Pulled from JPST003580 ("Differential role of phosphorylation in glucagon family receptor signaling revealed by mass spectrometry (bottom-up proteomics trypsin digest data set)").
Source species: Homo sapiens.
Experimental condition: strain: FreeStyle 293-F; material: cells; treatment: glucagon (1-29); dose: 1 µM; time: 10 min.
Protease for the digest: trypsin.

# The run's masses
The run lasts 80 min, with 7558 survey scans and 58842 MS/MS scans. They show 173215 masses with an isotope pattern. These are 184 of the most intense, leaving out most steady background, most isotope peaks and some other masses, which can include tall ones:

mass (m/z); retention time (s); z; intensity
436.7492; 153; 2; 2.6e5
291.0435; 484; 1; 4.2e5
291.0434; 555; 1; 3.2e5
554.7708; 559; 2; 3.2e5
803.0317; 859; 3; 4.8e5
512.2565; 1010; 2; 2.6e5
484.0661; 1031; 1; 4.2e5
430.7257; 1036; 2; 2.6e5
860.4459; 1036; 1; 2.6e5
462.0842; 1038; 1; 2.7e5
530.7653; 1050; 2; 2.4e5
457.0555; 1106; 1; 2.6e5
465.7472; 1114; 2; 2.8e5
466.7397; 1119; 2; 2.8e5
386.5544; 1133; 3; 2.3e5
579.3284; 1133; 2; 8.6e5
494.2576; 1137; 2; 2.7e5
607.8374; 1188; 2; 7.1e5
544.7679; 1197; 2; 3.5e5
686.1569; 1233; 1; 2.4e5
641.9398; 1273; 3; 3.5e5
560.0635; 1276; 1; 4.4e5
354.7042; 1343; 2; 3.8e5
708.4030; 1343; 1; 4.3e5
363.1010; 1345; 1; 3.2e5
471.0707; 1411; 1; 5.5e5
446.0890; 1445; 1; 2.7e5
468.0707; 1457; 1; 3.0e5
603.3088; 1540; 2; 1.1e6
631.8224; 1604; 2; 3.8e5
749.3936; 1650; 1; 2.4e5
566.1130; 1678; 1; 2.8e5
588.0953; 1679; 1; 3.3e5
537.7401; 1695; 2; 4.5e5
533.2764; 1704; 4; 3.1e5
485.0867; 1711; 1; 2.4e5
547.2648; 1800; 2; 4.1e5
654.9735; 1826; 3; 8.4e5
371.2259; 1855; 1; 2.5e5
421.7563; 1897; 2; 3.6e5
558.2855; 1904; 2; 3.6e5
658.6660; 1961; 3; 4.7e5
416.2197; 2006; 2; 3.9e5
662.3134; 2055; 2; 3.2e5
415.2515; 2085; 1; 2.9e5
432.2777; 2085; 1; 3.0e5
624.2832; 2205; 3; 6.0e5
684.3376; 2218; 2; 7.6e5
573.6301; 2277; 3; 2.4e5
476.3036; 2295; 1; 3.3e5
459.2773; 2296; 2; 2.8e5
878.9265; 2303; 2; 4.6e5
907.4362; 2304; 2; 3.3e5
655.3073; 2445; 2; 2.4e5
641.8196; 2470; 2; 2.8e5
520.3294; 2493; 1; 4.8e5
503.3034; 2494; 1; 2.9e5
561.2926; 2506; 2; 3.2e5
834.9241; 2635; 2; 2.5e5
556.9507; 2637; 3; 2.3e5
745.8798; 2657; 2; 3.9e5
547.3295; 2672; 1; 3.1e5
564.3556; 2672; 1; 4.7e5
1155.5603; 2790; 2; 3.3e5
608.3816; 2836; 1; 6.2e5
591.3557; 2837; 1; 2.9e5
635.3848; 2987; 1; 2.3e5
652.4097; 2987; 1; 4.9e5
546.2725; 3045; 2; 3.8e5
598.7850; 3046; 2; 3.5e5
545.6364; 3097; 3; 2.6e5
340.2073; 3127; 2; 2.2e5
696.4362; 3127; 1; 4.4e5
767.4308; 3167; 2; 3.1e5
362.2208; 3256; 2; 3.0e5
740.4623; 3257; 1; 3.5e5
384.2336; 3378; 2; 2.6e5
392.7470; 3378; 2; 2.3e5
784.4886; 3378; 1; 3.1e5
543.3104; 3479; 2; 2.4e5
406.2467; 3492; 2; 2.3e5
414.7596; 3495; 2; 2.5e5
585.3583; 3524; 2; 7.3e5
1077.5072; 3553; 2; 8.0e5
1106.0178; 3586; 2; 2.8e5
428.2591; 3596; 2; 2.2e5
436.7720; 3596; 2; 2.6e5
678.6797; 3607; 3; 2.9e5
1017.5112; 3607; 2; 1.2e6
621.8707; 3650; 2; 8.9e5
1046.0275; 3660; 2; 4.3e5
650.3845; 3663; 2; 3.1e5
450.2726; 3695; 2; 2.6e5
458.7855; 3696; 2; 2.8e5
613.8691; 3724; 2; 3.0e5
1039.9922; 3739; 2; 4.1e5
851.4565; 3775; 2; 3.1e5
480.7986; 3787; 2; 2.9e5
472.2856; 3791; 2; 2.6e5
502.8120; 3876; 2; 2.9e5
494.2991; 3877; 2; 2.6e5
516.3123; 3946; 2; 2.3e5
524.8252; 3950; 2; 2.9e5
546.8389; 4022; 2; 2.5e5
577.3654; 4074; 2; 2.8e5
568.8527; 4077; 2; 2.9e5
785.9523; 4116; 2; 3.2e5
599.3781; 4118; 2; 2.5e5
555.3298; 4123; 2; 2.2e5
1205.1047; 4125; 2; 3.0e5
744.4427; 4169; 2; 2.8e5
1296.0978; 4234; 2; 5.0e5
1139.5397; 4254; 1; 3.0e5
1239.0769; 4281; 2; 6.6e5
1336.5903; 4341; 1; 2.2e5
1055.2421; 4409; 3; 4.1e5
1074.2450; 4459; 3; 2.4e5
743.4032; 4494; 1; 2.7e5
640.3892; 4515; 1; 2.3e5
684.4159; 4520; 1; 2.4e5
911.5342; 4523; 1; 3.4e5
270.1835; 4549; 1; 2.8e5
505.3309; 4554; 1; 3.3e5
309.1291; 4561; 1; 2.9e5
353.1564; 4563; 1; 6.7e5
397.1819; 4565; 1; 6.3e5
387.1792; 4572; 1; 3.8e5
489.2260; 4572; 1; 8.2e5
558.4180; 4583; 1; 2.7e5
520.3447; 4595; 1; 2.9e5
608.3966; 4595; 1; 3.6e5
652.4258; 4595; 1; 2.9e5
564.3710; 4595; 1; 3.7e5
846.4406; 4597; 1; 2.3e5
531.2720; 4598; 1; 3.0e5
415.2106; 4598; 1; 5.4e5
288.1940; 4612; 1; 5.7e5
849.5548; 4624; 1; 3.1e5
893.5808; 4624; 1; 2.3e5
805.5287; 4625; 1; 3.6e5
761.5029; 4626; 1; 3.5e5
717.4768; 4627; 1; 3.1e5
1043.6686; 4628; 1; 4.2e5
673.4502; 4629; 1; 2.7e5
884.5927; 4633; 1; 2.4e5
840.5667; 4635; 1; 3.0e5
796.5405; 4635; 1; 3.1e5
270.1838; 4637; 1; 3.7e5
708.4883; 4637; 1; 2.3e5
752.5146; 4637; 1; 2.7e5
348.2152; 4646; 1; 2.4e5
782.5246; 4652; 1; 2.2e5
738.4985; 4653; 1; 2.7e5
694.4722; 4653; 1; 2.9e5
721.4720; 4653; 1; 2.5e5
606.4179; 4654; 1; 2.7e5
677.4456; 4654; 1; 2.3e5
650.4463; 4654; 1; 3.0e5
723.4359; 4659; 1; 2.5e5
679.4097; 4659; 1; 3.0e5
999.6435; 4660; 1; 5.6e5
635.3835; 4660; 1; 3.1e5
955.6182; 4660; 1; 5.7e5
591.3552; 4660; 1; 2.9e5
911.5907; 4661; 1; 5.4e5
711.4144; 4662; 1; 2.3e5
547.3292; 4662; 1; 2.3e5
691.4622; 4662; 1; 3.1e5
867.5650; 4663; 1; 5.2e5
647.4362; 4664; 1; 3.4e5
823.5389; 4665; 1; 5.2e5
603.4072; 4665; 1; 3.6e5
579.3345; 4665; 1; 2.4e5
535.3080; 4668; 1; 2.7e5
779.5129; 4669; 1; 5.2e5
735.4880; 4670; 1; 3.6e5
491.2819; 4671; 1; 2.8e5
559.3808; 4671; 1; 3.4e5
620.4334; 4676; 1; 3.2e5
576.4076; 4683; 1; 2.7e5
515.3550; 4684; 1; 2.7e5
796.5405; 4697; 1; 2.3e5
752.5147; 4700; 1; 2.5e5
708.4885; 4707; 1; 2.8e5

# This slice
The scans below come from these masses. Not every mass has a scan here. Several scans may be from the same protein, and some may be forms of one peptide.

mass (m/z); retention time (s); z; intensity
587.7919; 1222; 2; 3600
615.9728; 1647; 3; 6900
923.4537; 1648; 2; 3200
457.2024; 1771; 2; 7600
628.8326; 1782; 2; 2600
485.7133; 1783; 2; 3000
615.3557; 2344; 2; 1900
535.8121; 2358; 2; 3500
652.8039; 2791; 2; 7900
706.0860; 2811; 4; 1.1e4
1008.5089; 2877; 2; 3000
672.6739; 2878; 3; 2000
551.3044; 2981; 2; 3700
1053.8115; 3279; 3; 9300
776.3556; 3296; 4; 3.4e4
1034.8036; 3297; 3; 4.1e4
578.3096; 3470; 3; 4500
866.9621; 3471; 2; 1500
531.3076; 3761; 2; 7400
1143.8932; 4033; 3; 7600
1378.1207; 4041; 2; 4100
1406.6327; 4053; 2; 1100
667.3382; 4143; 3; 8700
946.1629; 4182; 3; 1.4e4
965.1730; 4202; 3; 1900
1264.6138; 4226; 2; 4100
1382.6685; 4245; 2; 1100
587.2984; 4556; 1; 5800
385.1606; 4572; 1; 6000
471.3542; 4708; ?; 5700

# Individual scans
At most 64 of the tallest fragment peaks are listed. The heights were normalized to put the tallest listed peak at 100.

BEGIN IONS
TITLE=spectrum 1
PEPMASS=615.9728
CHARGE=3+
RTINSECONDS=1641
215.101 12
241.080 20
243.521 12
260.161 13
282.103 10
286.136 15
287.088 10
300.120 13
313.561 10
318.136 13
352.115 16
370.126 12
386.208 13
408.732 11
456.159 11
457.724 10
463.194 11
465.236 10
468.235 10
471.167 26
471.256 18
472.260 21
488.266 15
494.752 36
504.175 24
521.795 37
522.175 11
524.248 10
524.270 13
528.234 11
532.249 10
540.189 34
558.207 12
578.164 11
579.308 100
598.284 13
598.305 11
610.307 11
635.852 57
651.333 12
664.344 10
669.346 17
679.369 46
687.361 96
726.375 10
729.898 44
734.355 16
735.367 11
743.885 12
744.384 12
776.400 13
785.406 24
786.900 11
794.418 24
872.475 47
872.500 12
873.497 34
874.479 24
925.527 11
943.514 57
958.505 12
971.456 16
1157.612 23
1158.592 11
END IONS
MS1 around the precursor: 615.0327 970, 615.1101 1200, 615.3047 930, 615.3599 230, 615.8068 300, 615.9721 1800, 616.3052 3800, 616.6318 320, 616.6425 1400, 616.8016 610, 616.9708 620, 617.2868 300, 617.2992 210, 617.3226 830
Assigned peaks:
- 687.36: y6
- 872.48: y8
- 943.51: y9
- 472.26: y9^2
- 521.80: y10^2
- 1157.61: y11
- 579.31: y11^2
- 635.85: y12^2
- 679.37: y13^2
- 729.90: y14^2
- 794.42: y15^2
- 669.35: y6-H2O
- 785.41: y15-H2O^2
- 241.08: b2-H2O
- 370.13: b3-H2O
- 471.17: b4-H2O
- 558.21: b5-H2O
- 610.31: precursor-NH3^3
- 215.10: DV internal
- 286.14: DVA internal
Likeliest peptide: EEETSIDVAGKPNEVTK
ID confidence: 98%

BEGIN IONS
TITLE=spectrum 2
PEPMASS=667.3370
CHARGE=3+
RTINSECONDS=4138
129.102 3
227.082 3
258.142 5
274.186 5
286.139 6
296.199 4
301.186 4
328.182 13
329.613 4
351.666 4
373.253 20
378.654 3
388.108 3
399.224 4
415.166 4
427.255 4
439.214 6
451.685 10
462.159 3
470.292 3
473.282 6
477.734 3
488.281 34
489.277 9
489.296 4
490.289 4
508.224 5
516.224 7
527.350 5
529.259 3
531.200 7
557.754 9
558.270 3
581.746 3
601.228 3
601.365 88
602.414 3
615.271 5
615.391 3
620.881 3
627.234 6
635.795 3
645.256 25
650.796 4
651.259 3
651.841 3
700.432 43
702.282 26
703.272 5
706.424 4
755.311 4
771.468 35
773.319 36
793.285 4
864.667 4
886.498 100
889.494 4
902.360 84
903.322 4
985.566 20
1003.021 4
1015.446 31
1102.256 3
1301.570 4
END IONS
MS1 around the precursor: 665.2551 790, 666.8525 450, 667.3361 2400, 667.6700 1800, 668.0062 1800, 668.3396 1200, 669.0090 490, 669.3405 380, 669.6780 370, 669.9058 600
Assigned peaks:
- 274.19: y2
- 373.25: y3
- 488.28: y4
- 601.37: y5
- 301.19: y5^2
- 700.43: y6
- 771.47: y7
- 886.50: y8
- 985.57: y9
- 415.17: b3
- 516.22: b4
- 645.26: b5
- 702.28: b6
- 773.32: b7
- 902.36: b8
- 451.69: b8^2
- 1015.45: b9
- 508.22: b9^2
- 557.75: b10^2
- 615.27: b11^2
- 650.80: b12^2
- 755.31: b7-H2O
- 286.14: VDA internal
- 399.22: LVDA internal
- 427.26: VLDV internal
Likeliest peptide: [+57.0215]-GHYTEGAELVDAVLDVVR
ID confidence: 55%
Competing matches: GH[+57.0215]YTEGAELVDAVLDVVR, 15%

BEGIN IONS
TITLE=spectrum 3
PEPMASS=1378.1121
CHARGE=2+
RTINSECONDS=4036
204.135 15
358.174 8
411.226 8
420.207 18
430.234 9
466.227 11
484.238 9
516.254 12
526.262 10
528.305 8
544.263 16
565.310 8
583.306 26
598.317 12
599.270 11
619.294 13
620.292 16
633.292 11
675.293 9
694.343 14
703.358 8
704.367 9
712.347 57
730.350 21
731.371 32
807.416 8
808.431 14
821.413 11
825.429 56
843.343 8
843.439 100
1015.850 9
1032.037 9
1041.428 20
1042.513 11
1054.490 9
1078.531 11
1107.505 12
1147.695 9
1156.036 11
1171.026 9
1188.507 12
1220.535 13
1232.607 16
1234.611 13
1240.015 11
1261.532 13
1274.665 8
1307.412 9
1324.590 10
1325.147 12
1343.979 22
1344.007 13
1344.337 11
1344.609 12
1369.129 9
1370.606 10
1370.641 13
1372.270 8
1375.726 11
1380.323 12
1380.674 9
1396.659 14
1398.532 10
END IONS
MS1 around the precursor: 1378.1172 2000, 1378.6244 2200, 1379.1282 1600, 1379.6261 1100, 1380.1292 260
Assigned peaks:
- 204.14: y2
- 420.21: y4
- 619.29: y6
- 1041.43: y9
- 1188.51: y10
- 1171.03: y20^2
- 1220.54: y21^2
- 544.26: b5
- 730.35: b7
- 843.44: b8
- 1232.61: b11
- 1054.49: y18-NH3^2
- 712.35: b7-H2O
- 825.43: b8-H2O
- 1369.13: precursor-H2O^2
Likeliest peptide: LDSVESVLPYEYTAFDFC[+57.0215]QASEGK
ID confidence: 90%

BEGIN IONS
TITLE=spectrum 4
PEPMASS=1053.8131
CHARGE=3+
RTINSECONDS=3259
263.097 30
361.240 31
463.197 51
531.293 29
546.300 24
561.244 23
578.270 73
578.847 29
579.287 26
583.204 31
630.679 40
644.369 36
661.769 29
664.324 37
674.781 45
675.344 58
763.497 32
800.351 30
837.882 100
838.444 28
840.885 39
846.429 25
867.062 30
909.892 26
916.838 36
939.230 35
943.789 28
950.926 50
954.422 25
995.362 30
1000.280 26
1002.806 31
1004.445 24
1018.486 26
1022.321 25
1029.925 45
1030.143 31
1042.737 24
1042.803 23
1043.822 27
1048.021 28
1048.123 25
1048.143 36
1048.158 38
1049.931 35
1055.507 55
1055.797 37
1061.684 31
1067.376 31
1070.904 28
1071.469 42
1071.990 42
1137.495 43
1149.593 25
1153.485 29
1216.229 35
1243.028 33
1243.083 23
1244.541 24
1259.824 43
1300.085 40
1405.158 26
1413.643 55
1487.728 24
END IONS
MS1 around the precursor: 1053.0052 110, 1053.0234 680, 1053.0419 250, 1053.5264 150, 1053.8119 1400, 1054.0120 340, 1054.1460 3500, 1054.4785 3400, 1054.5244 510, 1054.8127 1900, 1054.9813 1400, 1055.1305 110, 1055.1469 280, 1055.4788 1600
Assigned peaks:
- 531.29: y4
- 644.37: y5
- 846.43: y7
- 1018.49: y9
- 578.27: y10^2
- 837.88: y15^2
- 1243.03: y22^2
- 1413.64: y25^2
- 463.20: b3
- 675.34: b5
- 1071.47: b18^2
- 1048.14: precursor-NH3^3
Likeliest peptide: FWEVISDEH[+57.0215]GIDPTGTYHGDSDLQLDR
ID confidence: 25%

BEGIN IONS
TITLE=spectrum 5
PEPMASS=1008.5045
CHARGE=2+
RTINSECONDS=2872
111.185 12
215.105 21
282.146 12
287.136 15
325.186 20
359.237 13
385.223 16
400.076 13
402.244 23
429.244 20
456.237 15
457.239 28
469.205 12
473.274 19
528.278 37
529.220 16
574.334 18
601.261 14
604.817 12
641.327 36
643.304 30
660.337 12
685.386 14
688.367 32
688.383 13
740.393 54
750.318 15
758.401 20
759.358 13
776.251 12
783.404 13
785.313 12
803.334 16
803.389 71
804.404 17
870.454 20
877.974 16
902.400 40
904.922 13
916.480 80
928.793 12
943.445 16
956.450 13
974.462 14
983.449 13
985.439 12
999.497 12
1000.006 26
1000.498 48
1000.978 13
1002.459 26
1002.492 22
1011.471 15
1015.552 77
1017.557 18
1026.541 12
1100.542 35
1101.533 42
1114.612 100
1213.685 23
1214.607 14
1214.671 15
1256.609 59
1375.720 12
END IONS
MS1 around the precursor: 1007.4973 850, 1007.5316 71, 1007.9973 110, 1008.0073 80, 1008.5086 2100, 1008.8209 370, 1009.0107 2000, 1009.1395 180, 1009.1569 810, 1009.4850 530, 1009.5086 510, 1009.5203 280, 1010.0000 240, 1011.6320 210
Assigned peaks:
- 402.24: y3
- 473.27: y4
- 574.33: y5
- 688.37: y6
- 803.39: y7
- 916.48: y8
- 1015.55: y9
- 1114.61: y10
- 1213.69: y11
- 457.24: b4
- 528.28: b5
- 643.30: b6
- 803.33: b7
- 902.40: b8
- 1100.54: b10
- 385.22: y3-NH3
- 943.45: y17-NH3^2
- 325.19: b3-H2O
- 785.31: b7-H2O
- 983.45: b9-H2O
- 429.24: a4
- 999.50: precursor-H2O^2
- 1000.01: precursor-NH3^2
- 287.14: NTA internal
Likeliest peptide: LTQNADC[+57.0215]VVVLDNTALNR
ID confidence: 99%

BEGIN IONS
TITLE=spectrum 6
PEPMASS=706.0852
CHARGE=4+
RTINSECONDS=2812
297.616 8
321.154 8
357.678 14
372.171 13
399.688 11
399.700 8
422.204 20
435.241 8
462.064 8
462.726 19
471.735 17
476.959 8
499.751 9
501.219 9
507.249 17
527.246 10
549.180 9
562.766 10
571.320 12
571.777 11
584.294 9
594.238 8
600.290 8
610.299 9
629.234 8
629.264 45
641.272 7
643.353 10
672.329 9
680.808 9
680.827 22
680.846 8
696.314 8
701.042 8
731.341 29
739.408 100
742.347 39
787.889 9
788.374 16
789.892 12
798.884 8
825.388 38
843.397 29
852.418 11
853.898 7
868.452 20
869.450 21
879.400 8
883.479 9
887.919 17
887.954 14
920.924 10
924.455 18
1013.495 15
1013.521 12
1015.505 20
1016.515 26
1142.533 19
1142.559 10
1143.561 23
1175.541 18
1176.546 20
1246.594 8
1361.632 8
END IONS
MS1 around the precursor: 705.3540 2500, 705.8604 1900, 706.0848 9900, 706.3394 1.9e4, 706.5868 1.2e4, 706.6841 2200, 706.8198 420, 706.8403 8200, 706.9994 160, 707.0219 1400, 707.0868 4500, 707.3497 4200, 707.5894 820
Assigned peaks: no assignments
Likeliest peptide: no confident match

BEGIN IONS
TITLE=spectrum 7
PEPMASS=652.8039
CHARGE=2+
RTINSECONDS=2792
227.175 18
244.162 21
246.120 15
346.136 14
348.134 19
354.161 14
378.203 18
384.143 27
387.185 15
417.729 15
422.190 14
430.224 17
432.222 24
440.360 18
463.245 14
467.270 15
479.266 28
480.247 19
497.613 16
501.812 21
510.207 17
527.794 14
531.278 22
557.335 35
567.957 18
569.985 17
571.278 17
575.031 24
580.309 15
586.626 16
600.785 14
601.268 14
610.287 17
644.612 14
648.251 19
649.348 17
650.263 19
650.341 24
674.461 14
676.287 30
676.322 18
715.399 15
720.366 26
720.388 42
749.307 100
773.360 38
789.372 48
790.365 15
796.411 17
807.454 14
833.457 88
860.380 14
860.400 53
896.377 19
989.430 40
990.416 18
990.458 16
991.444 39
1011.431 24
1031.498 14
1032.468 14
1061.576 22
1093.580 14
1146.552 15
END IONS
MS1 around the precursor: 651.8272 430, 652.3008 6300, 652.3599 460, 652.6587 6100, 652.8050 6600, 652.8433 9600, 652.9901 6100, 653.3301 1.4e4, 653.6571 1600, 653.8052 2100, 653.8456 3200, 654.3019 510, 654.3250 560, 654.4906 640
Assigned peaks:
- 432.22: y3
- 676.29: y5
- 789.37: y6
- 1031.50: y8
- 246.12: a2
Likeliest peptide: WSLELEDQER
ID confidence: 90%

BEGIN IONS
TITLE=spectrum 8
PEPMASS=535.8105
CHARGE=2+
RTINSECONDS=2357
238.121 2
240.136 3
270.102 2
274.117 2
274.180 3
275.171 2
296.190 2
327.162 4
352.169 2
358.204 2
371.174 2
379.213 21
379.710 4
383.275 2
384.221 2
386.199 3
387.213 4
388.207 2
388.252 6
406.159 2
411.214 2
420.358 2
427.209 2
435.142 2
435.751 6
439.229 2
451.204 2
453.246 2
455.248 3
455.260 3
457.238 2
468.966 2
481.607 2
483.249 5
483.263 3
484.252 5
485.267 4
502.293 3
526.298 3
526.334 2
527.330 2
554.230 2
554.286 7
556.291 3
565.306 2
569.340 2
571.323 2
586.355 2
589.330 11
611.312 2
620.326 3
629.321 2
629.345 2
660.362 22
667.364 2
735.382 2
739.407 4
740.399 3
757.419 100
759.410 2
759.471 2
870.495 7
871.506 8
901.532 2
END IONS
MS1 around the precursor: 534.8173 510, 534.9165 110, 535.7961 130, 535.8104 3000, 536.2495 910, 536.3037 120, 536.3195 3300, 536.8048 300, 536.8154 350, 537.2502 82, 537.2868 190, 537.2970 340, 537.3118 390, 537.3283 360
Assigned peaks:
- 275.17: y3
- 388.25: y4
- 502.29: y5
- 589.33: y6
- 660.36: y7
- 757.42: y8
- 379.21: y8^2
- 870.50: y9
- 435.75: y9^2
- 569.34: b6
- 485.27: y5-NH3
- 571.32: y6-H2O
- 739.41: y8-H2O
- 740.40: y8-NH3
- 386.20: ASNL internal
- 554.29: PASNLA internal
- 871.51: y9+i
Likeliest peptide: SLLPASNLAGK
ID confidence: 99%

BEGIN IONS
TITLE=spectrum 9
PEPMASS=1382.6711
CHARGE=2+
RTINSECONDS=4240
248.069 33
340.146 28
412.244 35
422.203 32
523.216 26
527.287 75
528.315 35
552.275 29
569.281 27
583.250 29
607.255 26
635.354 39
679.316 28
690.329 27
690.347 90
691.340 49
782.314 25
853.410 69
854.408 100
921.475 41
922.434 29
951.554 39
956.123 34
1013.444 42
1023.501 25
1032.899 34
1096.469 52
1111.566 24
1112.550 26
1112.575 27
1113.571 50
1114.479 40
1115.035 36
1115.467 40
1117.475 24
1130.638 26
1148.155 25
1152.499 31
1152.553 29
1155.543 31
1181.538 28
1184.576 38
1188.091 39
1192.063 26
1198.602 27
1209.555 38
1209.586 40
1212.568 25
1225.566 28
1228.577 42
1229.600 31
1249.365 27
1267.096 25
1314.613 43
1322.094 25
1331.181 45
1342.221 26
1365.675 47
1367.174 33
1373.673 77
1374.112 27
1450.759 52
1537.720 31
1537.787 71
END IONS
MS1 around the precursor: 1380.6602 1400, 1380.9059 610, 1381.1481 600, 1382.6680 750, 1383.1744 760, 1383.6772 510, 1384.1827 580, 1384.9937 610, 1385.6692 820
Assigned peaks:
- 1112.55: y9
- 1450.76: y12
- 1537.79: y13
- 527.29: b4
- 690.35: b5
- 853.41: b6
- 1013.44: b7
- 1114.48: b8
- 1314.61: b10
- 1096.47: b8-H2O
- 1209.56: b9-H2O
- 1373.67: precursor-H2O^2
Likeliest peptide: [+57.0215]-IIQDYYC[+57.0215]TLSPLQVQLYEDFAK
ID confidence: 40%

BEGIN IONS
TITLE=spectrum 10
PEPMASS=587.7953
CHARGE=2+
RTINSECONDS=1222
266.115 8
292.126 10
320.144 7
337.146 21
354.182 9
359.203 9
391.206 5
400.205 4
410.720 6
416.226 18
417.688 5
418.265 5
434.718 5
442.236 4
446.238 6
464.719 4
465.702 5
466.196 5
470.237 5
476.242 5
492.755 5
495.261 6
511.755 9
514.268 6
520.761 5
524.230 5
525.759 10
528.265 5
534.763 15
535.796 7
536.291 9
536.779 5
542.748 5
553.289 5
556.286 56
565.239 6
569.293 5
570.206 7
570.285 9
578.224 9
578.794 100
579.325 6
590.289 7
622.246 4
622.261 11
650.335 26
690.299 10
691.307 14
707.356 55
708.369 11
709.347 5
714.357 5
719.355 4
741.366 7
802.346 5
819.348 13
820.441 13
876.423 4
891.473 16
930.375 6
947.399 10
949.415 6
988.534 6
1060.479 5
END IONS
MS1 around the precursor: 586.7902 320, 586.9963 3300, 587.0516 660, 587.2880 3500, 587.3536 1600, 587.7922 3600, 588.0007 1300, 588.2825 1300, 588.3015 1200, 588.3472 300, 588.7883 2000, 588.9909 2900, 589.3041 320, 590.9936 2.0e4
Assigned peaks:
- 359.20: y3
- 416.23: y4
- 553.29: y5
- 650.34: y6
- 707.36: y7
- 354.18: y7^2
- 820.44: y8
- 410.72: y8^2
- 891.47: y9
- 446.24: y9^2
- 988.53: y10
- 266.12: b2-H2O
- 337.15: b3-H2O
- 741.37: b7-H2O
- 578.79: precursor-H2O^2
Likeliest peptide: [+57.0215]-EPALGPHGPSR
ID confidence: 60%
Competing matches: E[+57.0215]PALGPHGPSR, 25%

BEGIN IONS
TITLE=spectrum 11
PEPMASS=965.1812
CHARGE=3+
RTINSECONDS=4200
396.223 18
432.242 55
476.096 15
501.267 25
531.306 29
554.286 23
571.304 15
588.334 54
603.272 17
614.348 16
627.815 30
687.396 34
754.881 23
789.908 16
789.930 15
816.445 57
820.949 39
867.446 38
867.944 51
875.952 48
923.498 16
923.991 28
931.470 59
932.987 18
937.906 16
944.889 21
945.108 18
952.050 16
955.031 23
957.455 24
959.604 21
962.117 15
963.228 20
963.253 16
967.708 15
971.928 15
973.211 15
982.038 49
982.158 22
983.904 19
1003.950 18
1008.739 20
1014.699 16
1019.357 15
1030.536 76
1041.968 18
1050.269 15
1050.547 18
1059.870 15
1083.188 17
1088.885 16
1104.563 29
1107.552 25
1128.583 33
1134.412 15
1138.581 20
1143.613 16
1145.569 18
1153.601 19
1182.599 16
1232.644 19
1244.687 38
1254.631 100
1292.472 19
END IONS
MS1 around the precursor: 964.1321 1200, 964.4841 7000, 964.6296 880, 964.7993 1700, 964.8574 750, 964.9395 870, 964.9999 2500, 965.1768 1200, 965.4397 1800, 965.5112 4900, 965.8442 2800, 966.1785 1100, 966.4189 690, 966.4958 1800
Assigned peaks:
- 432.24: y4
- 531.31: y5
- 588.33: y6
- 687.40: y7
- 931.47: y9
- 1030.54: y10
- 1143.61: y11
- 1244.69: y12
- 501.27: b4
- 614.35: b5
- 816.45: b7
- 1050.55: b9
- 1107.55: b10
- 554.29: b10^2
- 1254.63: b11
- 627.82: b11^2
- 789.91: b15^2
- 875.95: b17^2
- 982.04: b19^2
- 1153.60: b22^2
- 571.30: y6-NH3
- 396.22: b3-H2O
- 867.45: b17-NH3^2
- 923.50: b18-H2O^2
- 923.99: b18-NH3^2
- 867.94: b17-NH3^2+i
Likeliest peptide: [+57.0215]-KLDSLTTSFGFPVGAATLVDEVGVDVAK
ID confidence: 50%
Competing matches: KLD[+57.0215]SLTTSFGFPVGAATLVDEVGVDVAK, 10%

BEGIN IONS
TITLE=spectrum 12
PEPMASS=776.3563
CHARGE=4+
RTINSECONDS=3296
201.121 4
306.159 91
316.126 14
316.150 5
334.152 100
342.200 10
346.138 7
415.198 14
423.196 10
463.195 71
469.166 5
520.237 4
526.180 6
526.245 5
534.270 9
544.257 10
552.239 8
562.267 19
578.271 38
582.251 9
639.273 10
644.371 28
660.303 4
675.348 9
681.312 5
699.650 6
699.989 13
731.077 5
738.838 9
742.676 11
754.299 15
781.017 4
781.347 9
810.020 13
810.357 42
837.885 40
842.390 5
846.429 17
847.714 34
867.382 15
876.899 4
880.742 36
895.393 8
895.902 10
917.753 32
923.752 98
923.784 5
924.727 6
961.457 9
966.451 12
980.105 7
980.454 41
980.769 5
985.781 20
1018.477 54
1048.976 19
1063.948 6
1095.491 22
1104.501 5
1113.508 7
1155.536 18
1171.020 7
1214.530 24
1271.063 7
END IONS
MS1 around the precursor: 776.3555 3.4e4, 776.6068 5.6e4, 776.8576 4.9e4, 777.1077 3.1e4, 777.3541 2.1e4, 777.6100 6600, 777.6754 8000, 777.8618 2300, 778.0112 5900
Assigned peaks:
- 644.37: y5
- 846.43: y7
- 961.46: y8
- 1018.48: y9
- 1155.54: y10
- 578.27: y10^2
- 738.84: y13^2
- 837.89: y15^2
- 895.39: y16^2
- 980.45: y18^2
- 1048.98: y19^2
- 699.65: y19^3
- 1113.51: y20^2
- 742.68: y20^3
- 1171.02: y21^2
- 781.02: y21^3
- 1214.53: y22^2
- 810.02: y22^3
- 1271.06: y23^2
- 847.71: y23^3
- 880.74: y24^3
- 923.75: y25^3
- 985.78: y26^3
- 334.15: b2
- 463.20: b3
- 562.27: b4
- 675.35: b5
- 842.39: b15^2
- 1104.50: y20-H2O^2
- 316.15: b2-H2O
- 544.26: b4-H2O
- 306.16: a2
- 534.27: a4
- 316.13: WE internal
- 342.20: EVI internal
- 415.20: WEV internal
- 423.20: HGID internal
- 469.17: SDEH internal
- 520.24: PTGTY internal
- 699.99: y19^3+i
- 781.35: y21^3+i
- 895.90: y16^2+i
Likeliest peptide: FWEVISDEHGIDPTGTYHGDSDLQLDR
ID confidence: 99%

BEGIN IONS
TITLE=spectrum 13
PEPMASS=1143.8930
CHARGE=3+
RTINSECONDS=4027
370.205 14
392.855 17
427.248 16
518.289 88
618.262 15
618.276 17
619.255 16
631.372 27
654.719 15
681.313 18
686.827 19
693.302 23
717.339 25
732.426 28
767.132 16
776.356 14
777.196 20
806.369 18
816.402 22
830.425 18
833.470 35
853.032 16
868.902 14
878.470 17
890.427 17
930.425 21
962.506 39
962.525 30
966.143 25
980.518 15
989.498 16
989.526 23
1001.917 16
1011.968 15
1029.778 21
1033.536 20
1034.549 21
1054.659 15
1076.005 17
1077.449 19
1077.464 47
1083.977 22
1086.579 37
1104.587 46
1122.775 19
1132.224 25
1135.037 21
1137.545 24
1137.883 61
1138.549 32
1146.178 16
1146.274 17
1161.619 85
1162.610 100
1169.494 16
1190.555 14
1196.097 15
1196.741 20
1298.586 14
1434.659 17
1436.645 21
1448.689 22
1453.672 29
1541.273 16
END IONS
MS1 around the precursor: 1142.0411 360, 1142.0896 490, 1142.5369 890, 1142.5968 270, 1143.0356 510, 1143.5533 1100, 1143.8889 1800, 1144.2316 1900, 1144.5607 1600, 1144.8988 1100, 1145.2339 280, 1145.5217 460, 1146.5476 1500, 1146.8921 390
Assigned peaks:
- 518.29: y4
- 631.37: y5
- 732.43: y6
- 833.47: y7
- 962.51: y8
- 1033.54: y9
- 1104.59: y10
- 1161.62: y11
- 693.30: b5
- 806.37: b6
- 1086.58: y10-H2O
- 1434.66: b12-H2O
- 1137.55: precursor-H2O^3
- 1137.88: precursor-NH3^3
- 370.21: QQI internal
Likeliest peptide: YWSQQIEESTTVVTTQSAEVGAAETTLTELR at M+1
ID confidence: 80%
Competing matches: YWSQQIEESTTVVTTQ[+0.9840]SAEVGAAETTLTELR, 5%

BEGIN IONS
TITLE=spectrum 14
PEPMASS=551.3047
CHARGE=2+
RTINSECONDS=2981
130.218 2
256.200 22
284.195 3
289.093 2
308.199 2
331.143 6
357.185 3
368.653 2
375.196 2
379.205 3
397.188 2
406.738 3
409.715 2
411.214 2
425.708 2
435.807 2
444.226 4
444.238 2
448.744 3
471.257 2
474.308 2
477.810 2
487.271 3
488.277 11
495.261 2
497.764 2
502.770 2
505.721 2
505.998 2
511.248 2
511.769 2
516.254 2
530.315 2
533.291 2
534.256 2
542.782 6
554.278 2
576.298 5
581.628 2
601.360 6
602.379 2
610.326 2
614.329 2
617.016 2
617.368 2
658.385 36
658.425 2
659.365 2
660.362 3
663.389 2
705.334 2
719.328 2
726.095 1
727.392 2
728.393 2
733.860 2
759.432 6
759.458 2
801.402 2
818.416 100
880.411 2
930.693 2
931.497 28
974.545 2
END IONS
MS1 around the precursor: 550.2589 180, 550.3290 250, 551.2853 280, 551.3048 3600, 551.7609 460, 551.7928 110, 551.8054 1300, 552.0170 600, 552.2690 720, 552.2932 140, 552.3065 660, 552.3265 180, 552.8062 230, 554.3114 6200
Assigned peaks:
- 375.20: y3
- 488.28: y4
- 601.36: y5
- 658.39: y6
- 818.42: y7
- 409.72: y7^2
- 931.50: y8
- 284.20: b2
- 444.23: b3
- 614.33: b5
- 357.19: y3-H2O
- 471.26: y4-NH3
- 256.20: a2
- 331.14: LC[+57.0215]G internal
Likeliest peptide: [+57.0215]-LLC[+57.0215]GLLAER
ID confidence: 90%

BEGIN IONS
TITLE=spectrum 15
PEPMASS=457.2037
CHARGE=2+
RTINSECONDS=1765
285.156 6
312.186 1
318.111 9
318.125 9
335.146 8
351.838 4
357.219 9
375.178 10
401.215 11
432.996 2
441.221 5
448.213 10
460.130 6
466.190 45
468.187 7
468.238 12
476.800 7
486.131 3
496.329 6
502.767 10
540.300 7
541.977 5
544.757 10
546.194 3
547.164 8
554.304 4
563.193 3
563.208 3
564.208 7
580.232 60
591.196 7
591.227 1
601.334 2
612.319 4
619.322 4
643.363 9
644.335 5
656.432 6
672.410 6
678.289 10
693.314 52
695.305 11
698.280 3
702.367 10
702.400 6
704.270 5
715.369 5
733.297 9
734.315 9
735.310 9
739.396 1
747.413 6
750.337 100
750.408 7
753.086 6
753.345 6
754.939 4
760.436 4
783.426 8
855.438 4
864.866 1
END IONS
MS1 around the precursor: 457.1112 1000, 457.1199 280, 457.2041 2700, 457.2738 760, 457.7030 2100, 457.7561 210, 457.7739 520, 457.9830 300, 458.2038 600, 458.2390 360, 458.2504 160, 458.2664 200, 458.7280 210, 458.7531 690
Assigned peaks:
- 335.15: y2
- 466.19: y3
- 580.23: y4
- 693.31: y5
- 750.34: y6
- 448.21: b4
- 318.13: y2-NH3
- 563.21: y4-NH3
- 285.16: GLN internal
Likeliest peptide: YGLNMC[+57.0215]R
ID confidence: 99%

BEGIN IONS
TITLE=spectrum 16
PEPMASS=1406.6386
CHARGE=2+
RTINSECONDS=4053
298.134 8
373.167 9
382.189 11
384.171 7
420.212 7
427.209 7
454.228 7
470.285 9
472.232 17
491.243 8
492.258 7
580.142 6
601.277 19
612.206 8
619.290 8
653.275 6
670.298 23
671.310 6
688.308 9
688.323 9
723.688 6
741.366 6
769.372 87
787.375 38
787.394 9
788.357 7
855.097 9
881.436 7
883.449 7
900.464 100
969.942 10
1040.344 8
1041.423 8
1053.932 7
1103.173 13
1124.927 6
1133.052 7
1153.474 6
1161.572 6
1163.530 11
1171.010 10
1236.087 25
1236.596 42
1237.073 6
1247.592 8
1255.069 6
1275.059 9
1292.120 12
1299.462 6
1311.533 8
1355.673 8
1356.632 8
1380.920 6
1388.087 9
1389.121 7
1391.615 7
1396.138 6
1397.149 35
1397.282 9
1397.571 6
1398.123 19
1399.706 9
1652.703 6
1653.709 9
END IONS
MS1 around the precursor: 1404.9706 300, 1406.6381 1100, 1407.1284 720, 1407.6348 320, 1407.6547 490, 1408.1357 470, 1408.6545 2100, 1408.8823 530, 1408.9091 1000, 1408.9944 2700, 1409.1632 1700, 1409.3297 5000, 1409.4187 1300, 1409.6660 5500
Assigned peaks:
- 420.21: y4
- 491.24: y5
- 619.29: y6
- 1041.42: y9
- 1652.70: y14
- 1171.01: y20^2
- 373.17: b3
- 472.23: b4
- 601.28: b5
- 688.31: b6
- 787.38: b7
- 900.46: b8
- 1255.07: y22-H2O^2
- 454.23: b4-H2O
- 670.30: b6-H2O
- 769.37: b7-H2O
- 1398.12: precursor-NH3^2
- 1653.71: y14+i
Likeliest peptide: [+57.0215]-LDSVESVLPYEYTAFDFC[+57.0215]QASEGK
ID confidence: 40%

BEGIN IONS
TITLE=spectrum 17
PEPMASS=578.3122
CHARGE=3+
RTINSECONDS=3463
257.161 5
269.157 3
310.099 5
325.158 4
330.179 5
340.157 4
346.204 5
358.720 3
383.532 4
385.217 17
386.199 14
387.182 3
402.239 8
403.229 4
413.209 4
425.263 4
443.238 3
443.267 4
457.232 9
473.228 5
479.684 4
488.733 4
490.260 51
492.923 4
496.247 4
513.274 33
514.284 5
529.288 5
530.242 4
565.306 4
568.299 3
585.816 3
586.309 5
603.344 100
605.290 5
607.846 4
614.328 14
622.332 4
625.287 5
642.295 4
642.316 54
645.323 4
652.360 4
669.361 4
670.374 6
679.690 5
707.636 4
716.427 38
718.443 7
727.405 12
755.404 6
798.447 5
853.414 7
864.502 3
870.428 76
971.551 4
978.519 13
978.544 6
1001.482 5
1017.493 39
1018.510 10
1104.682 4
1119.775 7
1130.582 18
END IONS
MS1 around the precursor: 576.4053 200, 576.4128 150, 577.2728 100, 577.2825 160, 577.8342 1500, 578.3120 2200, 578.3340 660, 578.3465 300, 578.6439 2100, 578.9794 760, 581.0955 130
Assigned peaks:
- 403.23: y3
- 490.26: y4
- 603.34: y5
- 716.43: y6
- 358.72: y6^2
- 978.52: y8
- 385.22: b3
- 513.27: b4
- 642.32: b5
- 755.40: b6
- 870.43: b7
- 1017.49: b8
- 1130.58: b9
- 622.33: b10^2
- 257.16: y2-H2O
- 386.20: y3-NH3
- 473.23: y4-NH3
- 586.31: y5-NH3
- 496.25: b4-NH3
- 625.29: b5-NH3
- 853.41: b7-NH3
- 727.41: a6
Likeliest peptide: RLDQELDFILSQQK
ID confidence: 99%

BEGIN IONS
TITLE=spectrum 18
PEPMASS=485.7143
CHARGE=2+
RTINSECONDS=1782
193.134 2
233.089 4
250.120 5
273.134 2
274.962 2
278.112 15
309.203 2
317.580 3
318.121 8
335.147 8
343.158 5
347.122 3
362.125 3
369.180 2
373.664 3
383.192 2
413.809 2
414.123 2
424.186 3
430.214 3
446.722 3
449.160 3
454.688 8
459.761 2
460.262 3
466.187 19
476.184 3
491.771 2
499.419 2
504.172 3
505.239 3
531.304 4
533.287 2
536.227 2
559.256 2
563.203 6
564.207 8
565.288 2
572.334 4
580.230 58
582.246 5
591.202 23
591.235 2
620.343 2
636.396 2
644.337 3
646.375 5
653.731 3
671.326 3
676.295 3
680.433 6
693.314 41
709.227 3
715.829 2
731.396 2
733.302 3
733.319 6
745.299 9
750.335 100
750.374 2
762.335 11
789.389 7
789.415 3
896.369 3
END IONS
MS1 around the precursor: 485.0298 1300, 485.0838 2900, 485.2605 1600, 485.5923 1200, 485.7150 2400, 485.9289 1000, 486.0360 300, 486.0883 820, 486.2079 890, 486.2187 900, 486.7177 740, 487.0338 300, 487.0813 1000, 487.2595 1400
Against scan 15, this peptide measures about 57.02 Da heavier. The peaks in common include that scan's y2, y3, y4, y5 and y6. Shifted by that mass: scan 15's b4 to 505.24.
Assigned peaks:
- 335.15: y2
- 466.19: y3
- 580.23: y4
- 693.31: y5
- 750.34: y6
- 278.11: b2
- 505.24: b4
- 318.12: y2-NH3
- 449.16: y3-NH3
- 563.20: y4-NH3
- 733.30: y6-NH3
- 250.12: a2
Likeliest peptide: [+57.0215]-YGLNMC[+57.0215]R
ID confidence: 85%

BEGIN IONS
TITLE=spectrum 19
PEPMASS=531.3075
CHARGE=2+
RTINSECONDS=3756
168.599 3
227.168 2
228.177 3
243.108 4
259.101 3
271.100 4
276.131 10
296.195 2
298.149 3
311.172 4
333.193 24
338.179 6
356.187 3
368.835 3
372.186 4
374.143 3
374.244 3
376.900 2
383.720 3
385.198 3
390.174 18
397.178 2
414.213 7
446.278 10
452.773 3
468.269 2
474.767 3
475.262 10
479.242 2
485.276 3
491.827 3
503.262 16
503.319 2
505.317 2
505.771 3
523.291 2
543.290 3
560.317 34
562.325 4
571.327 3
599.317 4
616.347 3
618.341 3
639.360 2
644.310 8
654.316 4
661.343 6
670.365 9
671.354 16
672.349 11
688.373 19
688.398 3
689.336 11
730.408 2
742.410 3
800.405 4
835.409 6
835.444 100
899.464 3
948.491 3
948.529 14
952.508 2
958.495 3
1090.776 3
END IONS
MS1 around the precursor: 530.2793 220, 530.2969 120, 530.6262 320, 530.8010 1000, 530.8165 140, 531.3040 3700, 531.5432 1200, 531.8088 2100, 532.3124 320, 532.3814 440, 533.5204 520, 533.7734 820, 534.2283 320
Assigned peaks:
- 333.19: y2
- 446.28: y3
- 560.32: y4
- 688.37: y5
- 835.44: y6
- 948.53: y7
- 474.77: y7^2
- 374.24: b3
- 616.35: b5
- 543.29: y4-NH3
- 671.35: y5-NH3
- 485.28: b4-NH3
- 599.32: b5-NH3
- 243.11: QN internal
- 390.17: FQN internal
- 414.21: NLW internal
- 503.26: LFQN internal
Likeliest peptide: LLFQNLWK
ID confidence: 90%

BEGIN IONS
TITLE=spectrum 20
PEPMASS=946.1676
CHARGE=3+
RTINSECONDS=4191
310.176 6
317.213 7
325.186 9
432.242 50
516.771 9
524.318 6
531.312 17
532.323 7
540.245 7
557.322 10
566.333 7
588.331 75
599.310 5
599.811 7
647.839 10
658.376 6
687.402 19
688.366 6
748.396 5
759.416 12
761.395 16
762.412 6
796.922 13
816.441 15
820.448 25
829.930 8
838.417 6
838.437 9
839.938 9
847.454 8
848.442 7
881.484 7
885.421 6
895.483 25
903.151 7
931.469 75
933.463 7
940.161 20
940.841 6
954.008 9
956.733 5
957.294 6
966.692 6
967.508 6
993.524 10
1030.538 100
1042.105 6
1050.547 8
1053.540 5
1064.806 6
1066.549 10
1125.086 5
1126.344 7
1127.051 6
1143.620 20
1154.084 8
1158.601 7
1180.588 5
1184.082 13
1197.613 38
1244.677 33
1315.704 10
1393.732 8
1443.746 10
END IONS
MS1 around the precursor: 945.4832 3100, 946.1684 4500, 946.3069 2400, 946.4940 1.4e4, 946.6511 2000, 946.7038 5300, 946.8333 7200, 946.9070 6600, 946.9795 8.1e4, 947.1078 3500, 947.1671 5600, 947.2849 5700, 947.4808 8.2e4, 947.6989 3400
Assigned peaks:
- 317.21: y3
- 432.24: y4
- 531.31: y5
- 588.33: y6
- 687.40: y7
- 816.44: y8
- 931.47: y9
- 1030.54: y10
- 1143.62: y11
- 1244.68: y12
- 1315.70: y13
- 1443.75: y15
- 820.45: y17^2
- 557.32: b5
- 658.38: b6
- 759.42: b7
- 993.52: b9
- 1050.55: b10
- 1197.61: b11
- 599.31: b11^2
- 647.84: b12^2
- 1393.73: b13
- 761.40: b15^2
- 796.92: b16^2
- 847.45: b17^2
- 1125.09: b22^2
- 516.77: b10-H2O^2
- 1180.59: b11-NH3
- 688.37: b13-H2O^2
- 838.44: b17-H2O^2
- 895.48: b18-NH3^2
- 1066.55: b21-H2O^2
- 940.16: precursor-H2O^3
- 325.19: PVGA internal
- 599.81: b11^2+i
Likeliest peptide: KLDSLTTSFGFPVGAATLVDEVGVDVAK
ID confidence: 99%

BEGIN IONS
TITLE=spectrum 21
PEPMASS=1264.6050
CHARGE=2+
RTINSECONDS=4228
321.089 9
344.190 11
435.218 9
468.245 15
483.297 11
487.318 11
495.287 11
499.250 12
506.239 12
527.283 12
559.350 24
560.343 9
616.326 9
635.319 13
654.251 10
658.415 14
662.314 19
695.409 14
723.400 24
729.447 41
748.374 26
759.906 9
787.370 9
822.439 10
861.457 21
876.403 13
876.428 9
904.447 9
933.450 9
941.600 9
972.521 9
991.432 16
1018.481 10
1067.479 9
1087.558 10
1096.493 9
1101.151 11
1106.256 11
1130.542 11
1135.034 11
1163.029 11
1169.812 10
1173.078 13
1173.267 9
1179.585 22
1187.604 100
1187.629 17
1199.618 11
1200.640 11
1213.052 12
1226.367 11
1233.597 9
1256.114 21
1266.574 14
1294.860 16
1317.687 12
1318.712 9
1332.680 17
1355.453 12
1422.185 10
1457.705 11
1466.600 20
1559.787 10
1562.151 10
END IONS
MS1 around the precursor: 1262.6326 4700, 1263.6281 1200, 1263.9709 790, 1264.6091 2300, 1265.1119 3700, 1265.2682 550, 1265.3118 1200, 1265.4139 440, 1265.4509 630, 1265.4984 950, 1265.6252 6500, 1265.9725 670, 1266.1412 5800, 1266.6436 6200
Assigned peaks:
- 559.35: y5
- 658.42: y6
- 729.45: y7
- 941.60: y9
- 1317.69: y12
- 662.31: b7
- 876.40: b9
- 991.43: b10
- 1018.48: y19-NH3^2
- 1256.11: precursor-NH3^2
Likeliest peptide: LASGFGEDVDGYC[+57.0215]DTIVAVAEVIK
ID confidence: 90%

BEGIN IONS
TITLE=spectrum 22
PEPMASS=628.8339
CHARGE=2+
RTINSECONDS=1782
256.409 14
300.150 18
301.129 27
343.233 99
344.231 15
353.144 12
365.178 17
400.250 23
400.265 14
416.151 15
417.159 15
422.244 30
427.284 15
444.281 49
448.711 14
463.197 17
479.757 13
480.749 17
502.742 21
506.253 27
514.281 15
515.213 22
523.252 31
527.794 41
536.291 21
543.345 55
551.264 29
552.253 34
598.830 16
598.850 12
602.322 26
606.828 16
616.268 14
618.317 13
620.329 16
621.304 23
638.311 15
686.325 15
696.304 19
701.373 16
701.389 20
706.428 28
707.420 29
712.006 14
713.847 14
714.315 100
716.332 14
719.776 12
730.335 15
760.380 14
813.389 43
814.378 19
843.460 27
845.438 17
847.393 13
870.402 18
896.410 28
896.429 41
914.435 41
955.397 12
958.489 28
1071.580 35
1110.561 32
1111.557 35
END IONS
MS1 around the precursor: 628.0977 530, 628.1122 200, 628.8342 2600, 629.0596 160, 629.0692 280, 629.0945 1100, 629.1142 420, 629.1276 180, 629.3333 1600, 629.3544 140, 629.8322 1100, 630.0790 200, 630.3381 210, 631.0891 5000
Assigned peaks:
- 343.23: y3
- 444.28: y4
- 543.35: y5
- 843.46: y7
- 422.24: y7^2
- 958.49: y8
- 479.76: y8^2
- 1071.58: y9
- 536.29: y9^2
- 551.26: b5
- 714.32: b6
- 813.39: b7
- 914.44: b8
- 506.25: b9^2
- 1110.56: b10
- 696.30: b6-H2O
- 896.43: b8-H2O
- 448.71: b8-H2O^2
- 686.33: a6
- 620.33: precursor-NH3^2
- 301.13: HY internal
- 1111.56: b10+i
Likeliest peptide: [+57.0215]-GAIDHYVTPVK
ID confidence: 70%

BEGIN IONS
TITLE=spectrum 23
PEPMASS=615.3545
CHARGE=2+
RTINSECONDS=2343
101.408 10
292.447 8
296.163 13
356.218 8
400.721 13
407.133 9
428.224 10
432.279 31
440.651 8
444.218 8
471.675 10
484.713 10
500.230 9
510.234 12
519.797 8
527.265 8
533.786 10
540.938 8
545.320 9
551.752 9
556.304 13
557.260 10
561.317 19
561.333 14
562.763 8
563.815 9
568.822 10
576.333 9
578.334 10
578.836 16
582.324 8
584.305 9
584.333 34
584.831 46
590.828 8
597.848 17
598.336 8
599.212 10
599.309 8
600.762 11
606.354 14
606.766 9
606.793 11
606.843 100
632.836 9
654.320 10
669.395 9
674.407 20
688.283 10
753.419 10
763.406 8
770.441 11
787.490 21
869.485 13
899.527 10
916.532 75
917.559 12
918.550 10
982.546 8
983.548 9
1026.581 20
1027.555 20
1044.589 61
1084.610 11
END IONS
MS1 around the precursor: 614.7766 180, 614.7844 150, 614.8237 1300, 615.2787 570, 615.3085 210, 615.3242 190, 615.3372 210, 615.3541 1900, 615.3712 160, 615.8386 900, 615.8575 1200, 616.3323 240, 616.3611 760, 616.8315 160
Assigned peaks:
- 432.28: y4
- 561.32: y5
- 674.41: y6
- 787.49: y7
- 916.53: y8
- 1044.59: y9
- 556.30: b4
- 669.40: b5
- 869.49: b7
- 982.55: b8
- 1026.58: y9-H2O
- 1027.56: y9-NH3
- 533.79: b9-NH3^2
- 606.35: precursor-H2O^2
- 606.84: precursor-NH3^2
- 356.22: ELL internal
- 983.55: b8+i
Likeliest peptide: [+57.0215]-KQELLEALTK
ID confidence: 85%

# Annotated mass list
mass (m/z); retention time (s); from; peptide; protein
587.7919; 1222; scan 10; [+57.0215]-EPALGPHGPSR (site uncertain); RAVER1
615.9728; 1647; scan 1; EEETSIDVAGKPNEVTK; SLC16A1
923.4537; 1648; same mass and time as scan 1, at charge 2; EEETSIDVAGKPNEVTK; SLC16A1
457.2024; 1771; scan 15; YGLNMC[+57.0215]R; RPS29
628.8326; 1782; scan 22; [+57.0215]-GAIDHYVTPVK (uncertain); MRPL16, if the peptide is right
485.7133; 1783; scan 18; [+57.0215]-YGLNMC[+57.0215]R; RPS29
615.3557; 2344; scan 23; [+57.0215]-KQELLEALTK; XRCC6
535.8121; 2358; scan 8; SLLPASNLAGK; RAVER1
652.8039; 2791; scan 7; WSLELEDQER; NUP62
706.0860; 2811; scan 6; unknown; -
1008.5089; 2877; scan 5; LTQNADC[+57.0215]VVVLDNTALNR; TUBG1 (or a close relative)
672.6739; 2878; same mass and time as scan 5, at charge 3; LTQNADC[+57.0215]VVVLDNTALNR; TUBG1 (or a close relative)
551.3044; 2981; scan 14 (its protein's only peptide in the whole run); [+57.0215]-LLC[+57.0215]GLLAER; MIF (rests on one peptide)
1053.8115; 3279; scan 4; FWEVISDEH[+57.0215]GIDPTGTYHGDSDLQLDR (only a guess); TUBB, if the peptide is right
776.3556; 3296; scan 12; FWEVISDEHGIDPTGTYHGDSDLQLDR; TUBB
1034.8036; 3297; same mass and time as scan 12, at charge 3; FWEVISDEHGIDPTGTYHGDSDLQLDR; TUBB
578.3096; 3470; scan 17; RLDQELDFILSQQK; NUP62
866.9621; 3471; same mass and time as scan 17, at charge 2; RLDQELDFILSQQK; NUP62
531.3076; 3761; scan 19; LLFQNLWK; -
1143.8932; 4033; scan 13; YWSQQIEESTTVVTTQSAEVGAAETTLTELR at M+1 (uncertain); KRT18 (or a close relative)
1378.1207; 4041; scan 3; LDSVESVLPYEYTAFDFC[+57.0215]QASEGK; TM9SF2
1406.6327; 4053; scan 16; [+57.0215]-LDSVESVLPYEYTAFDFC[+57.0215]QASEGK (only a guess); TM9SF2, if the peptide is right
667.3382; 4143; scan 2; [+57.0215]-GHYTEGAELVDAVLDVVR (uncertain); TUBB4A (or a close relative), if the peptide is right
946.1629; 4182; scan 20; KLDSLTTSFGFPVGAATLVDEVGVDVAK; HADHA
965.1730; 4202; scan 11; [+57.0215]-KLDSLTTSFGFPVGAATLVDEVGVDVAK (uncertain); HADHA, if the peptide is right
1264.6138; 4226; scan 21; LASGFGEDVDGYC[+57.0215]DTIVAVAEVIK; EXOC3
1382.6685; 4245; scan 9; [+57.0215]-IIQDYYC[+57.0215]TLSPLQVQLYEDFAK (only a guess); BTAF1, if the peptide is right
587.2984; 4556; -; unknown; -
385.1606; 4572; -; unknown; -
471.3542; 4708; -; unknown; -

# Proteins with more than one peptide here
- Scans 7 and 17: 2 peptides of Nuclear pore glycoprotein p62 (NUP62, P37198). These scans cover residues 340-349 and 388-401 of its 522 residues.
- Scans 8 and 10: 2 peptides of Isoform 2 of Ribonucleoprotein PTB-binding 1 (RAVER1, Q8IY67-2). These scans cover residues 514-524 and 603-613 of its 739 residues.